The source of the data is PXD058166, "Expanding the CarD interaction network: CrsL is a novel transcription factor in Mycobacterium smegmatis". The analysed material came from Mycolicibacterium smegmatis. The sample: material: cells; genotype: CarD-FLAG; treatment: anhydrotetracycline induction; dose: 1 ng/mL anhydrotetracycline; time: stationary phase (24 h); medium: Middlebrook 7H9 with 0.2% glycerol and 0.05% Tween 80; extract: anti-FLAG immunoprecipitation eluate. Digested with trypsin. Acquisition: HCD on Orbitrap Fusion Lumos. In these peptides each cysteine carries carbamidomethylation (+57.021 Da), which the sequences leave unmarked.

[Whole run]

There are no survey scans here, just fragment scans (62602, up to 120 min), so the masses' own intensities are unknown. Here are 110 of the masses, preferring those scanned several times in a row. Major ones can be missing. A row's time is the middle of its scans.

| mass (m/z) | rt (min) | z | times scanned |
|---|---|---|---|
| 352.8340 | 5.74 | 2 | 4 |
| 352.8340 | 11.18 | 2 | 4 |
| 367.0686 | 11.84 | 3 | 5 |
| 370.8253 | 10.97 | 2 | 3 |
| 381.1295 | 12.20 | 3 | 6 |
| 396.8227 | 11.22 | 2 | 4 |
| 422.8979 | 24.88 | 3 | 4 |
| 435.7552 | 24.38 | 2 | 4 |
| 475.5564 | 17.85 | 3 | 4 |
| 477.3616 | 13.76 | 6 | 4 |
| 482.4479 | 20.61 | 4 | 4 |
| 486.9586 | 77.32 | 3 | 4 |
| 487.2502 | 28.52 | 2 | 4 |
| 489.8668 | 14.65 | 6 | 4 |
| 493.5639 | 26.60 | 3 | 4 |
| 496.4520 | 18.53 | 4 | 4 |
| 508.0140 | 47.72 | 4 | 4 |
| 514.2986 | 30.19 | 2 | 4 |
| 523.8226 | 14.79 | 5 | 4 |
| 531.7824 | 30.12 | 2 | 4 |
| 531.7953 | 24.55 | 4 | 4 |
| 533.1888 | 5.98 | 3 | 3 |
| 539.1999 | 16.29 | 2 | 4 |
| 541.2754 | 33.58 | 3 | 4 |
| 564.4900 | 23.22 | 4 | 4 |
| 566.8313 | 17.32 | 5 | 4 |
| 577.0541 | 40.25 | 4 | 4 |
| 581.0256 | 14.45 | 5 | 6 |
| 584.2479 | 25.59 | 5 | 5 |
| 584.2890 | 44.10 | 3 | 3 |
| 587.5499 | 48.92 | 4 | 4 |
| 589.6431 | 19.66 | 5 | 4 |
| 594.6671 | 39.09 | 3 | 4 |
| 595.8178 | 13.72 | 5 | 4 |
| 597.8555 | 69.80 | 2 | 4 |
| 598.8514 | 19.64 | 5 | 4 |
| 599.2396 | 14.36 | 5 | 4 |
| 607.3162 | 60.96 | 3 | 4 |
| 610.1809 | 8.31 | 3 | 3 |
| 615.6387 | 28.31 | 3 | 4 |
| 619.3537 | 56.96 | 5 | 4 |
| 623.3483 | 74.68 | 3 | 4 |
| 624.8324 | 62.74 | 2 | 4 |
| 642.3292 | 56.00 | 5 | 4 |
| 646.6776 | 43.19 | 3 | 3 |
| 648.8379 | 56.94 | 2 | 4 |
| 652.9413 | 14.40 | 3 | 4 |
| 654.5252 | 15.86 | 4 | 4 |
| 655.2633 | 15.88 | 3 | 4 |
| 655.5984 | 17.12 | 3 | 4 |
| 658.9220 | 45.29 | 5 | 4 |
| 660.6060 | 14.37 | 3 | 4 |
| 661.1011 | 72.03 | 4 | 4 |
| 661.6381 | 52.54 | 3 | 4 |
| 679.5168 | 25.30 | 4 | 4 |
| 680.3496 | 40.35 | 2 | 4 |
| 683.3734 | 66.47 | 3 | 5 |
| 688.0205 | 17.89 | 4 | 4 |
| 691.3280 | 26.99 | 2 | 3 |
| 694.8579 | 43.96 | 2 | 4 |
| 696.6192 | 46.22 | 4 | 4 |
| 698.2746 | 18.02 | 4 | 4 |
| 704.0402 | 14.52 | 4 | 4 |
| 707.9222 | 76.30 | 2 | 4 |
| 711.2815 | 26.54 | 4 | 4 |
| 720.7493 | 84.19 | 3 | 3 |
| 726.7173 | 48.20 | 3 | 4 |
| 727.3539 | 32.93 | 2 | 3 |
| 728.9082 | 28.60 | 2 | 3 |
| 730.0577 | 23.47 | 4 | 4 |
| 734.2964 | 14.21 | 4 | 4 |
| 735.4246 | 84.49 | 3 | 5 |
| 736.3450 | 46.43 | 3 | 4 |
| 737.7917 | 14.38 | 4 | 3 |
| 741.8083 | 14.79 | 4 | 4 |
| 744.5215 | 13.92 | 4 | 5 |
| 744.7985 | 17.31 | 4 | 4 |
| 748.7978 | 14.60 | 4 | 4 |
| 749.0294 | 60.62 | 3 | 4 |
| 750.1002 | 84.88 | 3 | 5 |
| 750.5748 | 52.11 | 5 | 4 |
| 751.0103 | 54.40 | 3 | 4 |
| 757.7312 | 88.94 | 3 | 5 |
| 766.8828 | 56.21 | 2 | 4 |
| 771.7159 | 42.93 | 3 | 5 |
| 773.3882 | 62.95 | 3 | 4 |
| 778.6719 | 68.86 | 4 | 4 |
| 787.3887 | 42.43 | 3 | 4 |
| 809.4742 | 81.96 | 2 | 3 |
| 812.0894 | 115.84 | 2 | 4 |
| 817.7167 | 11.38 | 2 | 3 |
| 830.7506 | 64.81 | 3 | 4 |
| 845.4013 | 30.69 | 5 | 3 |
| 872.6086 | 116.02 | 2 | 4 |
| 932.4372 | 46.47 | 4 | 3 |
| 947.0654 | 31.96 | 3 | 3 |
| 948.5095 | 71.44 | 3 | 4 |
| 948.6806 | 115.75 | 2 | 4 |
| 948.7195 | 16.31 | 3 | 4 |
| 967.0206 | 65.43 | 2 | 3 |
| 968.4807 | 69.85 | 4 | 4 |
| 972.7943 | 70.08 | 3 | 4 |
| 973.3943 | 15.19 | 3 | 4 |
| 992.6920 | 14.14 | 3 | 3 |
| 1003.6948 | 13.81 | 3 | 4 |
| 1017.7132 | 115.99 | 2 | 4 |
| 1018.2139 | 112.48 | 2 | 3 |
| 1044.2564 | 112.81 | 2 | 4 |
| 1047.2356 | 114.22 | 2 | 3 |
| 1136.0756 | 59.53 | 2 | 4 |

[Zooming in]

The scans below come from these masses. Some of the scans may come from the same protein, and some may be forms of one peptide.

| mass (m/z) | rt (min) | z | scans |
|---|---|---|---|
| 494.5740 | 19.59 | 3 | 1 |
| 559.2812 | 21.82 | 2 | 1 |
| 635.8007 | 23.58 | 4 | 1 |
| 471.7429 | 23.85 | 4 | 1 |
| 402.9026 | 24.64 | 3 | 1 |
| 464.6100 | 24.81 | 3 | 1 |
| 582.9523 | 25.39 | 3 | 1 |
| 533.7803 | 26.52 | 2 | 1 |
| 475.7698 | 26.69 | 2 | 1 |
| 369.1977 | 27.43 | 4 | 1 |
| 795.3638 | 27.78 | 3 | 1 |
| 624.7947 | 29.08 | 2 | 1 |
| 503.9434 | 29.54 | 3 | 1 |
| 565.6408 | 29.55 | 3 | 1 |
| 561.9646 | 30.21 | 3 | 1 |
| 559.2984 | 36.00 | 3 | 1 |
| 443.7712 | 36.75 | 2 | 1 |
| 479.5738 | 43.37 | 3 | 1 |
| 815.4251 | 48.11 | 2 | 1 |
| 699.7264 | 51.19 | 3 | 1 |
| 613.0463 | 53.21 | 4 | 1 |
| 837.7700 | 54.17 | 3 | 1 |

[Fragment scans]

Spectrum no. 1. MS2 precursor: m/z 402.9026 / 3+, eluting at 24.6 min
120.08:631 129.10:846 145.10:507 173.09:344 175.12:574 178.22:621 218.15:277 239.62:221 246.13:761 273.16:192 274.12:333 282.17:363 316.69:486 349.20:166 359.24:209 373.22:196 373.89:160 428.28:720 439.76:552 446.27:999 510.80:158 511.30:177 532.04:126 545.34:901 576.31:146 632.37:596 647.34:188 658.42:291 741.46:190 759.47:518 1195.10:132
Peptide call: APAAHTLVSALR (prob. 0.99)
Source protein: Pyruvate carboxylase (pca, I7G857)
What each peak is:
120.08 631 n/a
129.10 846 n/a
145.10 507 n/a
173.09 344 n/a
175.12 574 y1+
178.22 621 n/a
218.15 277 n/a
239.62 221 n/a
246.13 761 n/a
273.16 192 n/a
274.12 333 n/a
282.17 363 n/a
316.69 486 n/a
349.20 166 n/a
359.24 209 y3+
373.22 196 n/a
373.89 160 n/a
428.28 720 n/a
439.76 552 y8-H2O++
446.27 999 y4+
510.80 158 y10-H2O++
511.30 177 y10-H2O++ isotope
532.04 126 n/a
545.34 901 y5+
576.31 146 n/a
632.37 596 n/a
647.34 188 n/a
658.42 291 y6+
741.46 190 y7-H2O+
759.47 518 y7+
1195.10 132 n/a

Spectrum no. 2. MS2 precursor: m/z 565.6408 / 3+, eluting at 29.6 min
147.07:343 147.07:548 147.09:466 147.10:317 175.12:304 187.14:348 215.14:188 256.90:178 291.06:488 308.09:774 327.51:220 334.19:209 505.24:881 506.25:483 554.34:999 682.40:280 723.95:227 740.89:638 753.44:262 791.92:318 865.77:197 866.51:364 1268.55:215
Peptide call: LTADDEALLAQPGPKR (prob. 0.90)
Source protein: Pyruvate carboxylase (pca, I7G857)
What each peak is:
147.07 343 n/a
147.07 548 n/a
147.09 466 n/a
147.10 317 n/a
175.12 304 y1+
187.14 348 a2+
215.14 188 b2+
256.90 178 n/a
291.06 488 n/a
308.09 774 n/a
327.51 220 n/a
334.19 209 n/a
505.24 881 n/a
506.25 483 n/a
554.34 999 y5+
682.40 280 y6+
723.95 227 n/a
740.89 638 y14++
753.44 262 y7+
791.92 318 n/a
865.77 197 n/a
866.51 364 y8+
1268.55 215 n/a

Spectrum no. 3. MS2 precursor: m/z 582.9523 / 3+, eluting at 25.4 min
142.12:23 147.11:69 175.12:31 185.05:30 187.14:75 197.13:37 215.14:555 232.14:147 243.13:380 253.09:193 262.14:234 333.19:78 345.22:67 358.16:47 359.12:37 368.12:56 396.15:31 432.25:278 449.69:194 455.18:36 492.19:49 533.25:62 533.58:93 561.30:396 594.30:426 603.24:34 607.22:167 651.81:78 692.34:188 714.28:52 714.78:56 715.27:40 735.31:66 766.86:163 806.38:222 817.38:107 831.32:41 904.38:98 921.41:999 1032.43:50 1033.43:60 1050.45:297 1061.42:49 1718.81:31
Peptide call: ITTEDPANGFRPDTGR (prob. 0.90)
Source protein: Pyruvate carboxylase (pca, I7G857)
What each peak is:
142.12 23 n/a
147.11 69 n/a
175.12 31 y1+
185.05 30 n/a
187.14 75 a2+
197.13 37 b2-H2O+
215.14 555 b2+
232.14 147 y2+
243.13 380 n/a
253.09 193 n/a
262.14 234 n/a
333.19 78 y3+
345.22 67 n/a
358.16 47 n/a
359.12 37 n/a
368.12 56 n/a
396.15 31 n/a
432.25 278 n/a
449.69 194 n/a
455.18 36 n/a
492.19 49 n/a
533.25 62 n/a
533.58 93 n/a
561.30 396 n/a
594.30 426 y11++
603.24 34 n/a
607.22 167 n/a
651.81 78 y12++
692.34 188 n/a
714.28 52 n/a
714.78 56 n/a
715.27 40 n/a
735.31 66 n/a
766.86 163 y14++
806.38 222 n/a
817.38 107 y15++
831.32 41 n/a
904.38 98 n/a
921.41 999 n/a
1032.43 50 n/a
1033.43 60 n/a
1050.45 297 n/a
1061.42 49 n/a
1718.81 31 n/a
Probably co-isolated: IEDNMESIGR (2+), giving 243.13 = b2+; 345.22 = y3+; 358.16 = b3+; 432.25 = y4+; 561.30 = y5+; 603.24 = b5+; 692.34 = y6+; 806.38 = y7+; 921.41 = y8+; 1050.45 = y9+

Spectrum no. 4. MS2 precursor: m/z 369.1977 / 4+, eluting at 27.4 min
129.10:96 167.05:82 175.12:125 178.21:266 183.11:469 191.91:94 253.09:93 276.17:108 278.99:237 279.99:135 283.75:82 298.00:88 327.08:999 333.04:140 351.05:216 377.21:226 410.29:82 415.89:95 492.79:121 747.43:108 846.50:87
Peptide call: EVFDHVKELTTR (prob. 0.99)
Source protein: Chromosomal replication initiator protein DnaA (dnaA, A0R7K1)
What each peak is:
129.10 96 n/a
167.05 82 n/a
175.12 125 y1+
178.21 266 n/a
183.11 469 n/a
191.91 94 n/a
253.09 93 n/a
276.17 108 y2+
278.99 237 n/a
279.99 135 n/a
283.75 82 n/a
298.00 88 n/a
327.08 999 n/a
333.04 140 n/a
351.05 216 n/a
377.21 226 y3+
410.29 82 n/a
415.89 95 y10+++
492.79 121 n/a
747.43 108 y6+
846.50 87 y7+

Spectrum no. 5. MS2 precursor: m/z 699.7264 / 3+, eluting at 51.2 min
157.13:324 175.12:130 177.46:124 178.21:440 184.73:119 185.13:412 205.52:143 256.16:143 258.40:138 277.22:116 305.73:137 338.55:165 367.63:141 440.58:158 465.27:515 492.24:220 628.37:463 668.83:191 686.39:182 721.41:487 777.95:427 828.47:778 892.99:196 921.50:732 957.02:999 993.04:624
Peptide call: IAAGETLADLGLSQDRLVVR (prob. 0.90)
Source protein: Pyruvate carboxylase (pca, I7G857)
What each peak is:
157.13 324 a2+
175.12 130 y1+
177.46 124 n/a
178.21 440 n/a
184.73 119 n/a
185.13 412 b2+
205.52 143 n/a
256.16 143 b3+
258.40 138 n/a
277.22 116 n/a
305.73 137 n/a
338.55 165 n/a
367.63 141 n/a
440.58 158 n/a
465.27 515 n/a
492.24 220 n/a
628.37 463 y11++
668.83 191 n/a
686.39 182 n/a
721.41 487 y13++
777.95 427 y14++
828.47 778 y15++
892.99 196 y16++
921.50 732 y17++
957.02 999 y18++
993.04 624 n/a

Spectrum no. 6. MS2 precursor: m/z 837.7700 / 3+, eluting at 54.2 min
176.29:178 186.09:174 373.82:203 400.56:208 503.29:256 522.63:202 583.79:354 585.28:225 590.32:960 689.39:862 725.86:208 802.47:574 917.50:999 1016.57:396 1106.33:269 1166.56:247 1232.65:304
Peptide call: IQVEHTVTEEITDVDLVSSQLR (prob. 0.90)
Source protein: Pyruvate carboxylase (pca, I7G857)
What each peak is:
176.29 178 n/a
186.09 174 n/a
373.82 203 n/a
400.56 208 n/a
503.29 256 y4+
522.63 202 n/a
583.79 354 b10++
585.28 225 n/a
590.32 960 y5+
689.39 862 y6+
725.86 208 n/a
802.47 574 y7+
917.50 999 y8+
1016.57 396 y9+
1106.33 269 n/a
1166.56 247 b10+
1232.65 304 n/a

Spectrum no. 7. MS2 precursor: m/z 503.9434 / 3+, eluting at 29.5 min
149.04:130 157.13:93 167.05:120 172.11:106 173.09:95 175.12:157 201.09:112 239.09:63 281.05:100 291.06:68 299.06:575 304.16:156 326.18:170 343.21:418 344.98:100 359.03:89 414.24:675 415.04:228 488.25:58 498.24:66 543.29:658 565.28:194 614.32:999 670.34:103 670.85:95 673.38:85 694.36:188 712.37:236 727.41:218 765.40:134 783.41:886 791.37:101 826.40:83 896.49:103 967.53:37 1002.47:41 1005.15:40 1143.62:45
Peptide call: FAHAATLAIAEAPAR (prob. 0.99)
Source protein: Chromosomal replication initiator protein DnaA (dnaA, A0R7K1)
What each peak is:
149.04 130 n/a
157.13 93 n/a
167.05 120 n/a
172.11 106 y3++
173.09 95 int AT
175.12 157 y1+
201.09 112 int AE
239.09 63 n/a
281.05 100 n/a
291.06 68 n/a
299.06 575 n/a
304.16 156 n/a
326.18 170 y3-NH3+
343.21 418 y3+
344.98 100 n/a
359.03 89 n/a
414.24 675 y4+
415.04 228 n/a
488.25 58 n/a
498.24 66 b5+
543.29 658 y5+
565.28 194 n/a
614.32 999 y6+
670.34 103 n/a
670.85 95 n/a
673.38 85 n/a
694.36 188 b7-H2O+
712.37 236 b7+
727.41 218 y7+
765.40 134 b8-H2O+
783.41 886 b8+
791.37 101 n/a
826.40 83 n/a
896.49 103 b9+
967.53 37 b10+
1002.47 41 n/a
1005.15 40 n/a
1143.62 45 n/a

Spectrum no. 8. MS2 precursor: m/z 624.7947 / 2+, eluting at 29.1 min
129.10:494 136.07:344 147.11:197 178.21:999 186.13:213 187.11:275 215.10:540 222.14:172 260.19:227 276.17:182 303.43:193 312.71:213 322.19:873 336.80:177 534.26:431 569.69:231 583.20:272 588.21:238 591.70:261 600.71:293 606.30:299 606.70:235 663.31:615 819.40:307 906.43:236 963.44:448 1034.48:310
Peptide call: VDAGSGVEPDFR (prob. 0.99)
Source protein: Peptidase metallopeptidase domain-containing protein (MSMEG_1936, A0QTR4)
What each peak is:
129.10 494 n/a
136.07 344 n/a
147.11 197 n/a
178.21 999 n/a
186.13 213 n/a
187.11 275 a2+
215.10 540 b2+
222.14 172 n/a
260.19 227 n/a
276.17 182 n/a
303.43 193 n/a
312.71 213 n/a
322.19 873 y2+
336.80 177 n/a
534.26 431 y4+
569.69 231 n/a
583.20 272 n/a
588.21 238 n/a
591.70 261 n/a
600.71 293 n/a
606.30 299 n/a
606.70 235 n/a
663.31 615 y5+
819.40 307 y7+
906.43 236 y8+
963.44 448 y9+
1034.48 310 y10+

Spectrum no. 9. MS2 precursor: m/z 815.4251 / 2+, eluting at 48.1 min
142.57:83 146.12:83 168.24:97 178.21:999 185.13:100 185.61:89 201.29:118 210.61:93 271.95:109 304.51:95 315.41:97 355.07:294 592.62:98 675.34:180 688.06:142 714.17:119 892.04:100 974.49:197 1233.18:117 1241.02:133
Peptide call: IAAGETLADLGLSQDR (prob. 0.60)
Source protein: Pyruvate carboxylase (pca, I7G857), if the peptide is right
What each peak is:
142.57 83 n/a
146.12 83 n/a
168.24 97 n/a
178.21 999 n/a
185.13 100 b2+
185.61 89 n/a
201.29 118 n/a
210.61 93 n/a
271.95 109 n/a
304.51 95 n/a
315.41 97 n/a
355.07 294 n/a
592.62 98 n/a
675.34 180 y6+
688.06 142 n/a
714.17 119 n/a
892.04 100 n/a
974.49 197 y9+
1233.18 117 n/a
1241.02 133 n/a

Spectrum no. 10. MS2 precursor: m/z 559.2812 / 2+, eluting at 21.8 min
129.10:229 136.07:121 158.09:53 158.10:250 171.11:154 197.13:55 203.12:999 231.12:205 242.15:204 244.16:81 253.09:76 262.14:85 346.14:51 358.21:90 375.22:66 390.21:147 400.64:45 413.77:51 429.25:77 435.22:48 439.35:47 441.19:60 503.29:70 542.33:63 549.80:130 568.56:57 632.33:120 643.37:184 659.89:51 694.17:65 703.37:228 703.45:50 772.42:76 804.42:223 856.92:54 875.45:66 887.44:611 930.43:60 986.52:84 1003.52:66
Peptide call: MVDETLANPK (prob. 0.99)
Source protein: Peptidase metallopeptidase domain-containing protein (MSMEG_1936, A0QTR4)
What each peak is:
129.10 229 y1-H2O+
136.07 121 n/a
158.09 53 n/a
158.10 250 n/a
171.11 154 n/a
197.13 55 n/a
203.12 999 a2+
231.12 205 b2+
242.15 204 n/a
244.16 81 y2+
253.09 76 n/a
262.14 85 n/a
346.14 51 b3+
358.21 90 y3+
375.22 66 n/a
390.21 147 n/a
400.64 45 n/a
413.77 51 n/a
429.25 77 y4+
435.22 48 y8-H2O++
439.35 47 n/a
441.19 60 n/a
503.29 70 n/a
542.33 63 y5+
549.80 130 n/a
568.56 57 n/a
632.33 120 n/a
643.37 184 y6+
659.89 51 n/a
694.17 65 n/a
703.37 228 n/a
703.45 50 n/a
772.42 76 y7+
804.42 223 n/a
856.92 54 n/a
875.45 66 n/a
887.44 611 y8+
930.43 60 n/a
986.52 84 y9+
1003.52 66 n/a
Probably co-isolated: LGAATAELSQR (2+), giving 171.11 = b2+; 242.15 = b3+; 390.21 = y3+; 503.29 = y4+; 632.33 = y5+; 703.37 = y6+; 804.42 = y7+; 875.45 = y8+; 1003.52 = y10+

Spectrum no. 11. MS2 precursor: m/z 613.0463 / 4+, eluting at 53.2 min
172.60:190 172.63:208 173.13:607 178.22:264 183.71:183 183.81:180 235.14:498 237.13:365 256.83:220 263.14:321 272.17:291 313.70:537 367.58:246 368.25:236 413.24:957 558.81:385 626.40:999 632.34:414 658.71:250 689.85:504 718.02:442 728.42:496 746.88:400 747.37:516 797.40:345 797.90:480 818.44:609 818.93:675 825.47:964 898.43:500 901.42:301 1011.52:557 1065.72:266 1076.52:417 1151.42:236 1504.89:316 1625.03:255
Peptide call: YVSTEEFTNDFINSLRDDRK (prob. 0.90)
Source protein: Chromosomal replication initiator protein DnaA (dnaA, A0R7K1)
What each peak is:
172.60 190 n/a
172.63 208 n/a
173.13 607 n/a
178.22 264 n/a
183.71 183 n/a
183.81 180 n/a
235.14 498 a2+
237.13 365 n/a
256.83 220 n/a
263.14 321 b2+
272.17 291 n/a
313.70 537 n/a
367.58 246 n/a
368.25 236 n/a
413.24 957 n/a
558.81 385 y9++
626.40 999 n/a
632.34 414 y10++
658.71 250 n/a
689.85 504 y11++
718.02 442 n/a
728.42 496 n/a
746.88 400 y12++
747.37 516 y12++ isotope
797.40 345 y13++
797.90 480 y13++ isotope
818.44 609 n/a
818.93 675 n/a
825.47 964 n/a
898.43 500 n/a
901.42 301 n/a
1011.52 557 n/a
1065.72 266 n/a
1076.52 417 n/a
1151.42 236 n/a
1504.89 316 n/a
1625.03 255 n/a

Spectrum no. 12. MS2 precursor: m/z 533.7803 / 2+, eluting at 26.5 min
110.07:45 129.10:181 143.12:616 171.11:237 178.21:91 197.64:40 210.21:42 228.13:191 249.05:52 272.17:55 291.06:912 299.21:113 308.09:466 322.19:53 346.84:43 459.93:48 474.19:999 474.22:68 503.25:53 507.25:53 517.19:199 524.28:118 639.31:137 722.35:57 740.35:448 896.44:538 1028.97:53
Peptide call: AVGVTDTTFR (prob. 0.99)
Source protein: Pyruvate carboxylase (pca, I7G857)
What each peak is:
110.07 45 n/a
129.10 181 n/a
143.12 616 a2+
171.11 237 b2+
178.21 91 n/a
197.64 40 n/a
210.21 42 n/a
228.13 191 b3+
249.05 52 n/a
272.17 55 n/a
291.06 912 n/a
299.21 113 n/a
308.09 466 n/a
322.19 53 y2+
346.84 43 n/a
459.93 48 n/a
474.19 999 n/a
474.22 68 n/a
503.25 53 n/a
507.25 53 n/a
517.19 199 n/a
524.28 118 y4+
639.31 137 y5+
722.35 57 y6-H2O+
740.35 448 y6+
896.44 538 y8+
1028.97 53 n/a

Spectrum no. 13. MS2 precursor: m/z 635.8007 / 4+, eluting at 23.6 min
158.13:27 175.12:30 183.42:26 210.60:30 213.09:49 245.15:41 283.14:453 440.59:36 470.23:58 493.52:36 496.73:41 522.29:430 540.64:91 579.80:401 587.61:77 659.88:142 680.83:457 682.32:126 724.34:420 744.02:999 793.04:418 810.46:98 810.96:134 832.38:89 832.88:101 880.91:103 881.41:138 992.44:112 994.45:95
Peptide call: YFSRPEPDTSSDDSNAVNLNRR (prob. 0.90)
Source protein: Chromosomal replication initiator protein DnaA (dnaA, A0R7K1)
What each peak is:
158.13 27 n/a
175.12 30 y1+
183.42 26 n/a
210.60 30 n/a
213.09 49 int PD
245.15 41 n/a
283.14 453 a2+
440.59 36 n/a
470.23 58 int SRPE
493.52 36 n/a
496.73 41 b8++
522.29 430 y9++
540.64 91 n/a
579.80 401 y10++
587.61 77 y16+++
659.88 142 n/a
680.83 457 y12++
682.32 126 n/a
724.34 420 y13++
744.02 999 y20+++
793.04 418 y21+++
810.46 98 n/a
810.96 134 n/a
832.38 89 y15++
832.88 101 y15++ isotope
880.91 103 y16++
881.41 138 y16++ isotope
992.44 112 b8+
994.45 95 n/a

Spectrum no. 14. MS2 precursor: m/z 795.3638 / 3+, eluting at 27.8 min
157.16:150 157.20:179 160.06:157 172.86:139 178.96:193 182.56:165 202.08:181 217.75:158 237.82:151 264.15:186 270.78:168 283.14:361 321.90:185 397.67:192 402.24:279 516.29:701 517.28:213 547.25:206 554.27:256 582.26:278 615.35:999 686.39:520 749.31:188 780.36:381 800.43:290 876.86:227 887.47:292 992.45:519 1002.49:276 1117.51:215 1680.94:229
Peptide call: YFSRPEPDTSSDDSNAVNLNR (prob. 0.99)
Source protein: Chromosomal replication initiator protein DnaA (dnaA, A0R7K1)
What each peak is:
157.16 150 n/a
157.20 179 n/a
160.06 157 n/a
172.86 139 n/a
178.96 193 n/a
182.56 165 n/a
202.08 181 int SN
217.75 158 n/a
237.82 151 n/a
264.15 186 n/a
270.78 168 n/a
283.14 361 a2+
321.90 185 n/a
397.67 192 n/a
402.24 279 y3+
516.29 701 y4+
517.28 213 n/a
547.25 206 b9++
554.27 256 b4+
582.26 278 b10-NH3++
615.35 999 y5+
686.39 520 y6+
749.31 188 b13++
780.36 381 b6+
800.43 290 y7+
876.86 227 b16-NH3++
887.47 292 y8+
992.45 519 b8+
1002.49 276 y9+
1117.51 215 y10+
1680.94 229 n/a

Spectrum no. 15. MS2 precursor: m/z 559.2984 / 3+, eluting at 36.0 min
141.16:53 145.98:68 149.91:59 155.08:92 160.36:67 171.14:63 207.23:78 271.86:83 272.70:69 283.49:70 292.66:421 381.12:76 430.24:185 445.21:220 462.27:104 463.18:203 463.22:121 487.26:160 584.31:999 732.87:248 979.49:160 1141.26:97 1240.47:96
Peptide call: KVYAPFESGLPGPTGR (prob. 0.90)
Source protein: Pyruvate carboxylase (pca, I7G857)
What each peak is:
141.16 53 n/a
145.98 68 n/a
149.91 59 n/a
155.08 92 int PG
160.36 67 n/a
171.14 63 n/a
207.23 78 n/a
271.86 83 n/a
272.70 69 n/a
283.49 70 n/a
292.66 421 y6++
381.12 76 n/a
430.24 185 y4+
445.21 220 n/a
462.27 104 b4+
463.18 203 n/a
463.22 121 n/a
487.26 160 y5+
584.31 999 y6+
732.87 248 n/a
979.49 160 b9+
1141.26 97 n/a
1240.47 96 n/a

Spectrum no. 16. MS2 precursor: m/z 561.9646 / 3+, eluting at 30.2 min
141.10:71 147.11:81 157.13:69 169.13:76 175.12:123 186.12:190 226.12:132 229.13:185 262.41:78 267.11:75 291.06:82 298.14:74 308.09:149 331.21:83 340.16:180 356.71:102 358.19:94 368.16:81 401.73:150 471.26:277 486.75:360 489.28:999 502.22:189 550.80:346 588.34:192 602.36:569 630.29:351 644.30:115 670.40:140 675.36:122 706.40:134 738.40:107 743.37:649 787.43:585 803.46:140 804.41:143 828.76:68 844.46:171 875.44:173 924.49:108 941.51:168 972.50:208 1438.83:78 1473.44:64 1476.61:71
Peptide call: VYTHEIPGGQLSNLR (prob. 0.99)
Source protein: Pyruvate carboxylase (pca, I7G857)
What each peak is:
141.10 71 n/a
147.11 81 n/a
157.13 69 n/a
169.13 76 n/a
175.12 123 y1+
186.12 190 n/a
226.12 132 n/a
229.13 185 n/a
262.41 78 n/a
267.11 75 int HE
291.06 82 n/a
298.14 74 n/a
308.09 149 n/a
331.21 83 n/a
340.16 180 int PGGQ
356.71 102 y6-H2O++
358.19 94 n/a
368.16 81 int THE
401.73 150 n/a
471.26 277 y9++
486.75 360 n/a
489.28 999 y4+
502.22 189 n/a
550.80 346 n/a
588.34 192 n/a
602.36 569 y5+
630.29 351 b5+
644.30 115 n/a
670.40 140 n/a
675.36 122 n/a
706.40 134 n/a
738.40 107 n/a
743.37 649 b6+
787.43 585 n/a
803.46 140 n/a
804.41 143 n/a
828.76 68 n/a
844.46 171 y8+
875.44 173 n/a
924.49 108 y9-NH3+
941.51 168 y9+
972.50 208 n/a
1438.83 78 n/a
1473.44 64 n/a
1476.61 71 n/a
Probably co-isolated: PVKDPSKVVPQVPAESADAALK (4+), giving 147.11 = y1+; 675.36 = y7+; 804.41 = y8+; 875.44 = y9+; 972.50 = y10+

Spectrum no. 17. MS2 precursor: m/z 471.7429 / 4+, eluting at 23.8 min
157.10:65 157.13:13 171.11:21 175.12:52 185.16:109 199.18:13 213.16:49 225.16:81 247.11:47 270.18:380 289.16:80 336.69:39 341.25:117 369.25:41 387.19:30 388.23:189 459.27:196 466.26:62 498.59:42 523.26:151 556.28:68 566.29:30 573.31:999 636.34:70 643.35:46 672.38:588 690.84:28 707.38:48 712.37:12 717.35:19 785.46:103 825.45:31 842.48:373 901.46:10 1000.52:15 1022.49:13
Peptide call: QYVINHEVGHAIGYQR (prob. 0.90)
Source protein: Peptidase metallopeptidase domain-containing protein (MSMEG_1936, A0QTR4)
What each peak is:
157.10 65 n/a
157.13 13 n/a
171.11 21 n/a
175.12 52 y1+
185.16 109 n/a
199.18 13 n/a
213.16 49 n/a
225.16 81 n/a
247.11 47 n/a
270.18 380 n/a
289.16 80 n/a
336.69 39 n/a
341.25 117 n/a
369.25 41 n/a
387.19 30 n/a
388.23 189 n/a
459.27 196 n/a
466.26 62 n/a
498.59 42 y13+++
523.26 151 y4+
556.28 68 y10-H2O++
566.29 30 n/a
573.31 999 n/a
636.34 70 y5+
643.35 46 n/a
672.38 588 n/a
690.84 28 y12++
707.38 48 y6+
712.37 12 n/a
717.35 19 n/a
785.46 103 n/a
825.45 31 n/a
842.48 373 n/a
901.46 10 y8+
1000.52 15 y9+
1022.49 13 b9-H2O+
Probably co-isolated: VGLVNAVNR (2+), giving 157.10 = b2+; 270.18 = b3+; 289.16 = y2+; 369.25 = b4+; 388.23 = y3+; 459.27 = y4+; 573.31 = y5+; 672.38 = y6+; 785.46 = y7+; 842.48 = y8+

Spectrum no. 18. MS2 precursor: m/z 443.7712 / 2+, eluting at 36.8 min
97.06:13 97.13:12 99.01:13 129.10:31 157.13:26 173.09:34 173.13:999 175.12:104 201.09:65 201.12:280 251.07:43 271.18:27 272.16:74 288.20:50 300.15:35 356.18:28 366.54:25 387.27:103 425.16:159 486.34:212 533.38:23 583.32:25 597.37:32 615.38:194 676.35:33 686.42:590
Peptide call: SLAEVVLR (prob. 0.99)
Source protein: Chromosomal replication initiator protein DnaA (dnaA, A0R7K1)
What each peak is:
97.06 13 n/a
97.13 12 n/a
99.01 13 n/a
129.10 31 n/a
157.13 26 n/a
173.09 34 int AE-CO
173.13 999 a2+
175.12 104 y1+
201.09 65 int AE
201.12 280 b2+
251.07 43 n/a
271.18 27 y2-NH3+
272.16 74 b3+
288.20 50 y2+
300.15 35 int AEV
356.18 28 n/a
366.54 25 n/a
387.27 103 y3+
425.16 159 n/a
486.34 212 y4+
533.38 23 n/a
583.32 25 n/a
597.37 32 y5-H2O+
615.38 194 y5+
676.35 33 n/a
686.42 590 y6+

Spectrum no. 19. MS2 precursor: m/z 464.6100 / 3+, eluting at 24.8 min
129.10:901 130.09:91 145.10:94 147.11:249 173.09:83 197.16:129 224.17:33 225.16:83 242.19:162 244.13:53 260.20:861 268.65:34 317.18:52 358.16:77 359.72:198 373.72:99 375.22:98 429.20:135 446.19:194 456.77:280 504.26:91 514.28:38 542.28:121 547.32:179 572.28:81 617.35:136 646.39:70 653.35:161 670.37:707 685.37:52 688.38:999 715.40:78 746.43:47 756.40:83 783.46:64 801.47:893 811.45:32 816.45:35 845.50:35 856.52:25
Peptide call: HLREPIVTALSR (prob. 0.90)
Source protein: Chromosomal replication initiator protein DnaA (dnaA, A0R7K1)
What each peak is:
129.10 901 n/a
130.09 91 n/a
145.10 94 n/a
147.11 249 n/a
173.09 83 n/a
197.16 129 n/a
224.17 33 n/a
225.16 83 n/a
242.19 162 n/a
244.13 53 n/a
260.20 861 n/a
268.65 34 b4++
317.18 52 b5++
358.16 77 n/a
359.72 198 n/a
373.72 99 b6++
375.22 98 n/a
429.20 135 n/a
446.19 194 n/a
456.77 280 n/a
504.26 91 n/a
514.28 38 n/a
542.28 121 n/a
547.32 179 y5+
572.28 81 n/a
617.35 136 n/a
646.39 70 y6+
653.35 161 n/a
670.37 707 n/a
685.37 52 n/a
688.38 999 n/a
715.40 78 n/a
746.43 47 b6+
756.40 83 n/a
783.46 64 n/a
801.47 893 n/a
811.45 32 n/a
816.45 35 n/a
845.50 35 b7+
856.52 25 y8+
Probably co-isolated: KLALEDLK (2+), giving 147.11 = y1+; 242.19 = b2+; 260.20 = y2+; 375.22 = y3+; 504.26 = y4+; 617.35 = y5+; 670.37 = b6+; 688.38 = y6+; 783.46 = b7+; 801.47 = y7+

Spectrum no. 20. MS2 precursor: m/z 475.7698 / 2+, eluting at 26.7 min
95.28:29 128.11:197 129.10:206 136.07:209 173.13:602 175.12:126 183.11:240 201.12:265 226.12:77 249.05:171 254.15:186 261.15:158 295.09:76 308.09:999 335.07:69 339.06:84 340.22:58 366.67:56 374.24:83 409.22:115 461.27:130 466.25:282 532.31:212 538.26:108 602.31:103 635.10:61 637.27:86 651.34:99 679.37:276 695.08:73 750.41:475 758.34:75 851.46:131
Peptide call: VTAFASLNK (prob. 0.99)
Source protein: Chromosomal replication initiator protein DnaA (dnaA, A0R7K1)
What each peak is:
95.28 29 n/a
128.11 197 n/a
129.10 206 y1-H2O+
136.07 209 n/a
173.13 602 a2+
175.12 126 n/a
183.11 240 b2-H2O+
201.12 265 b2+
226.12 77 n/a
249.05 171 n/a
254.15 186 b3-H2O+
261.15 158 y2+
295.09 76 n/a
308.09 999 n/a
335.07 69 n/a
339.06 84 n/a
340.22 58 n/a
366.67 56 n/a
374.24 83 y3+
409.22 115 n/a
461.27 130 y4+
466.25 282 n/a
532.31 212 y5+
538.26 108 n/a
602.31 103 n/a
635.10 61 n/a
637.27 86 n/a
651.34 99 n/a
679.37 276 y6+
695.08 73 n/a
750.41 475 y7+
758.34 75 n/a
851.46 131 y8+

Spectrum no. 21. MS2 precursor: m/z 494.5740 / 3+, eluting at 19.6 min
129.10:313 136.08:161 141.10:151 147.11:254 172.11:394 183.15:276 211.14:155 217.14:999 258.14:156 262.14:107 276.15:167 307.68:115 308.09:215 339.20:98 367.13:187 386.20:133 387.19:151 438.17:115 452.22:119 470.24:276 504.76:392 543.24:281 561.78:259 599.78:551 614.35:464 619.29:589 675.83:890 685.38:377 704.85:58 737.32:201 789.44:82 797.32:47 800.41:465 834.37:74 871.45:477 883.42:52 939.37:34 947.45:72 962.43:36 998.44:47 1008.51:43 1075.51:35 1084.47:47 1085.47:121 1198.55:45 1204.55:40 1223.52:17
Peptide call: none found

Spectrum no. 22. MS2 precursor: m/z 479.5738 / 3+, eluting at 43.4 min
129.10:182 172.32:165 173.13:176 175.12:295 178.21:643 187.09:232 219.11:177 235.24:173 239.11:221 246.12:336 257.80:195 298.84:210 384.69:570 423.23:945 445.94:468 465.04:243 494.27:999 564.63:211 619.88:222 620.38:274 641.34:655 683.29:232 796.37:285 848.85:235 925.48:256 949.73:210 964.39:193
Peptide call: SWTHNGLFAFTR (prob. 0.99)
Source protein: Peptidase metallopeptidase domain-containing protein (MSMEG_1936, A0QTR4)
What each peak is:
129.10 182 n/a
172.32 165 n/a
173.13 176 n/a
175.12 295 y1+
178.21 643 n/a
187.09 232 n/a
219.11 177 int FA
235.24 173 n/a
239.11 221 int TH
246.12 336 a2+
257.80 195 n/a
298.84 210 n/a
384.69 570 n/a
423.23 945 y3+
445.94 468 n/a
465.04 243 n/a
494.27 999 y4+
564.63 211 n/a
619.88 222 n/a
620.38 274 n/a
641.34 655 y5+
683.29 232 b6+
796.37 285 b7+
848.85 235 n/a
925.48 256 y8+
949.73 210 n/a
964.39 193 n/a

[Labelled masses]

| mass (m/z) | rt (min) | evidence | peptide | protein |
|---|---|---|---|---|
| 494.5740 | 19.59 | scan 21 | unknown | - |
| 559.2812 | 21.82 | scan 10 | MVDETLANPK | Peptidase metallopeptidase domain-containing protein (A0QTR4) |
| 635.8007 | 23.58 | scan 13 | YFSRPEPDTSSDDSNAVNLNRR | dnaA |
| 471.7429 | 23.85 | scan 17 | QYVINHEVGHAIGYQR | Peptidase metallopeptidase domain-containing protein (A0QTR4) |
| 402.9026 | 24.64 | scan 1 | APAAHTLVSALR | pca |
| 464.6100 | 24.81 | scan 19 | HLREPIVTALSR | dnaA |
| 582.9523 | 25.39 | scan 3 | ITTEDPANGFRPDTGR | pca |
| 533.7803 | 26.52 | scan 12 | AVGVTDTTFR | pca |
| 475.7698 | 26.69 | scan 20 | VTAFASLNK | dnaA |
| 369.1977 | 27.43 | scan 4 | EVFDHVKELTTR | dnaA |
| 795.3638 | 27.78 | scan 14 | YFSRPEPDTSSDDSNAVNLNR | dnaA |
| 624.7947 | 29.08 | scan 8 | VDAGSGVEPDFR | Peptidase metallopeptidase domain-containing protein (A0QTR4) |
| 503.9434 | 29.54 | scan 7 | FAHAATLAIAEAPAR | dnaA |
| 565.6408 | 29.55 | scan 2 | LTADDEALLAQPGPKR | pca |
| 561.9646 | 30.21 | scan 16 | VYTHEIPGGQLSNLR | pca |
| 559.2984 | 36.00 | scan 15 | KVYAPFESGLPGPTGR | pca |
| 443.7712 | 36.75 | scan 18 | SLAEVVLR | dnaA |
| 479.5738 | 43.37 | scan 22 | SWTHNGLFAFTR | Peptidase metallopeptidase domain-containing protein (A0QTR4) |
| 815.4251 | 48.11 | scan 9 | IAAGETLADLGLSQDR (uncertain) | pca, if the peptide is right |
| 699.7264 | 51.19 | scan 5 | IAAGETLADLGLSQDRLVVR | pca |
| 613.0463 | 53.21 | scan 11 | YVSTEEFTNDFINSLRDDRK | dnaA |
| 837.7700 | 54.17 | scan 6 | IQVEHTVTEEITDVDLVSSQLR | pca |

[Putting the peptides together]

- Scans 1, 2, 3, 5, 6, 12, 15 and 16: 8 peptides of Pyruvate carboxylase (pca, I7G857). These scans cover residues 293-334, 342-357, 523-532, 711-722, 804-834 and 939-954 of its 1127 residues. Scan 9 may belong here too.
- Scans 4, 7, 11, 13, 14, 18, 19 and 20: 8 peptides of Chromosomal replication initiator protein DnaA (dnaA, A0R7K1). These scans cover residues 74-85, 147-168, 182-196, 233-252, 376-384, 390-397 and 486-497 of its 504 residues.
- Scans 8, 10, 17 and 22: 4 peptides of Peptidase metallopeptidase domain-containing protein (MSMEG_1936, A0QTR4). These scans cover residues 187-220 and 278-293 of its 344 residues.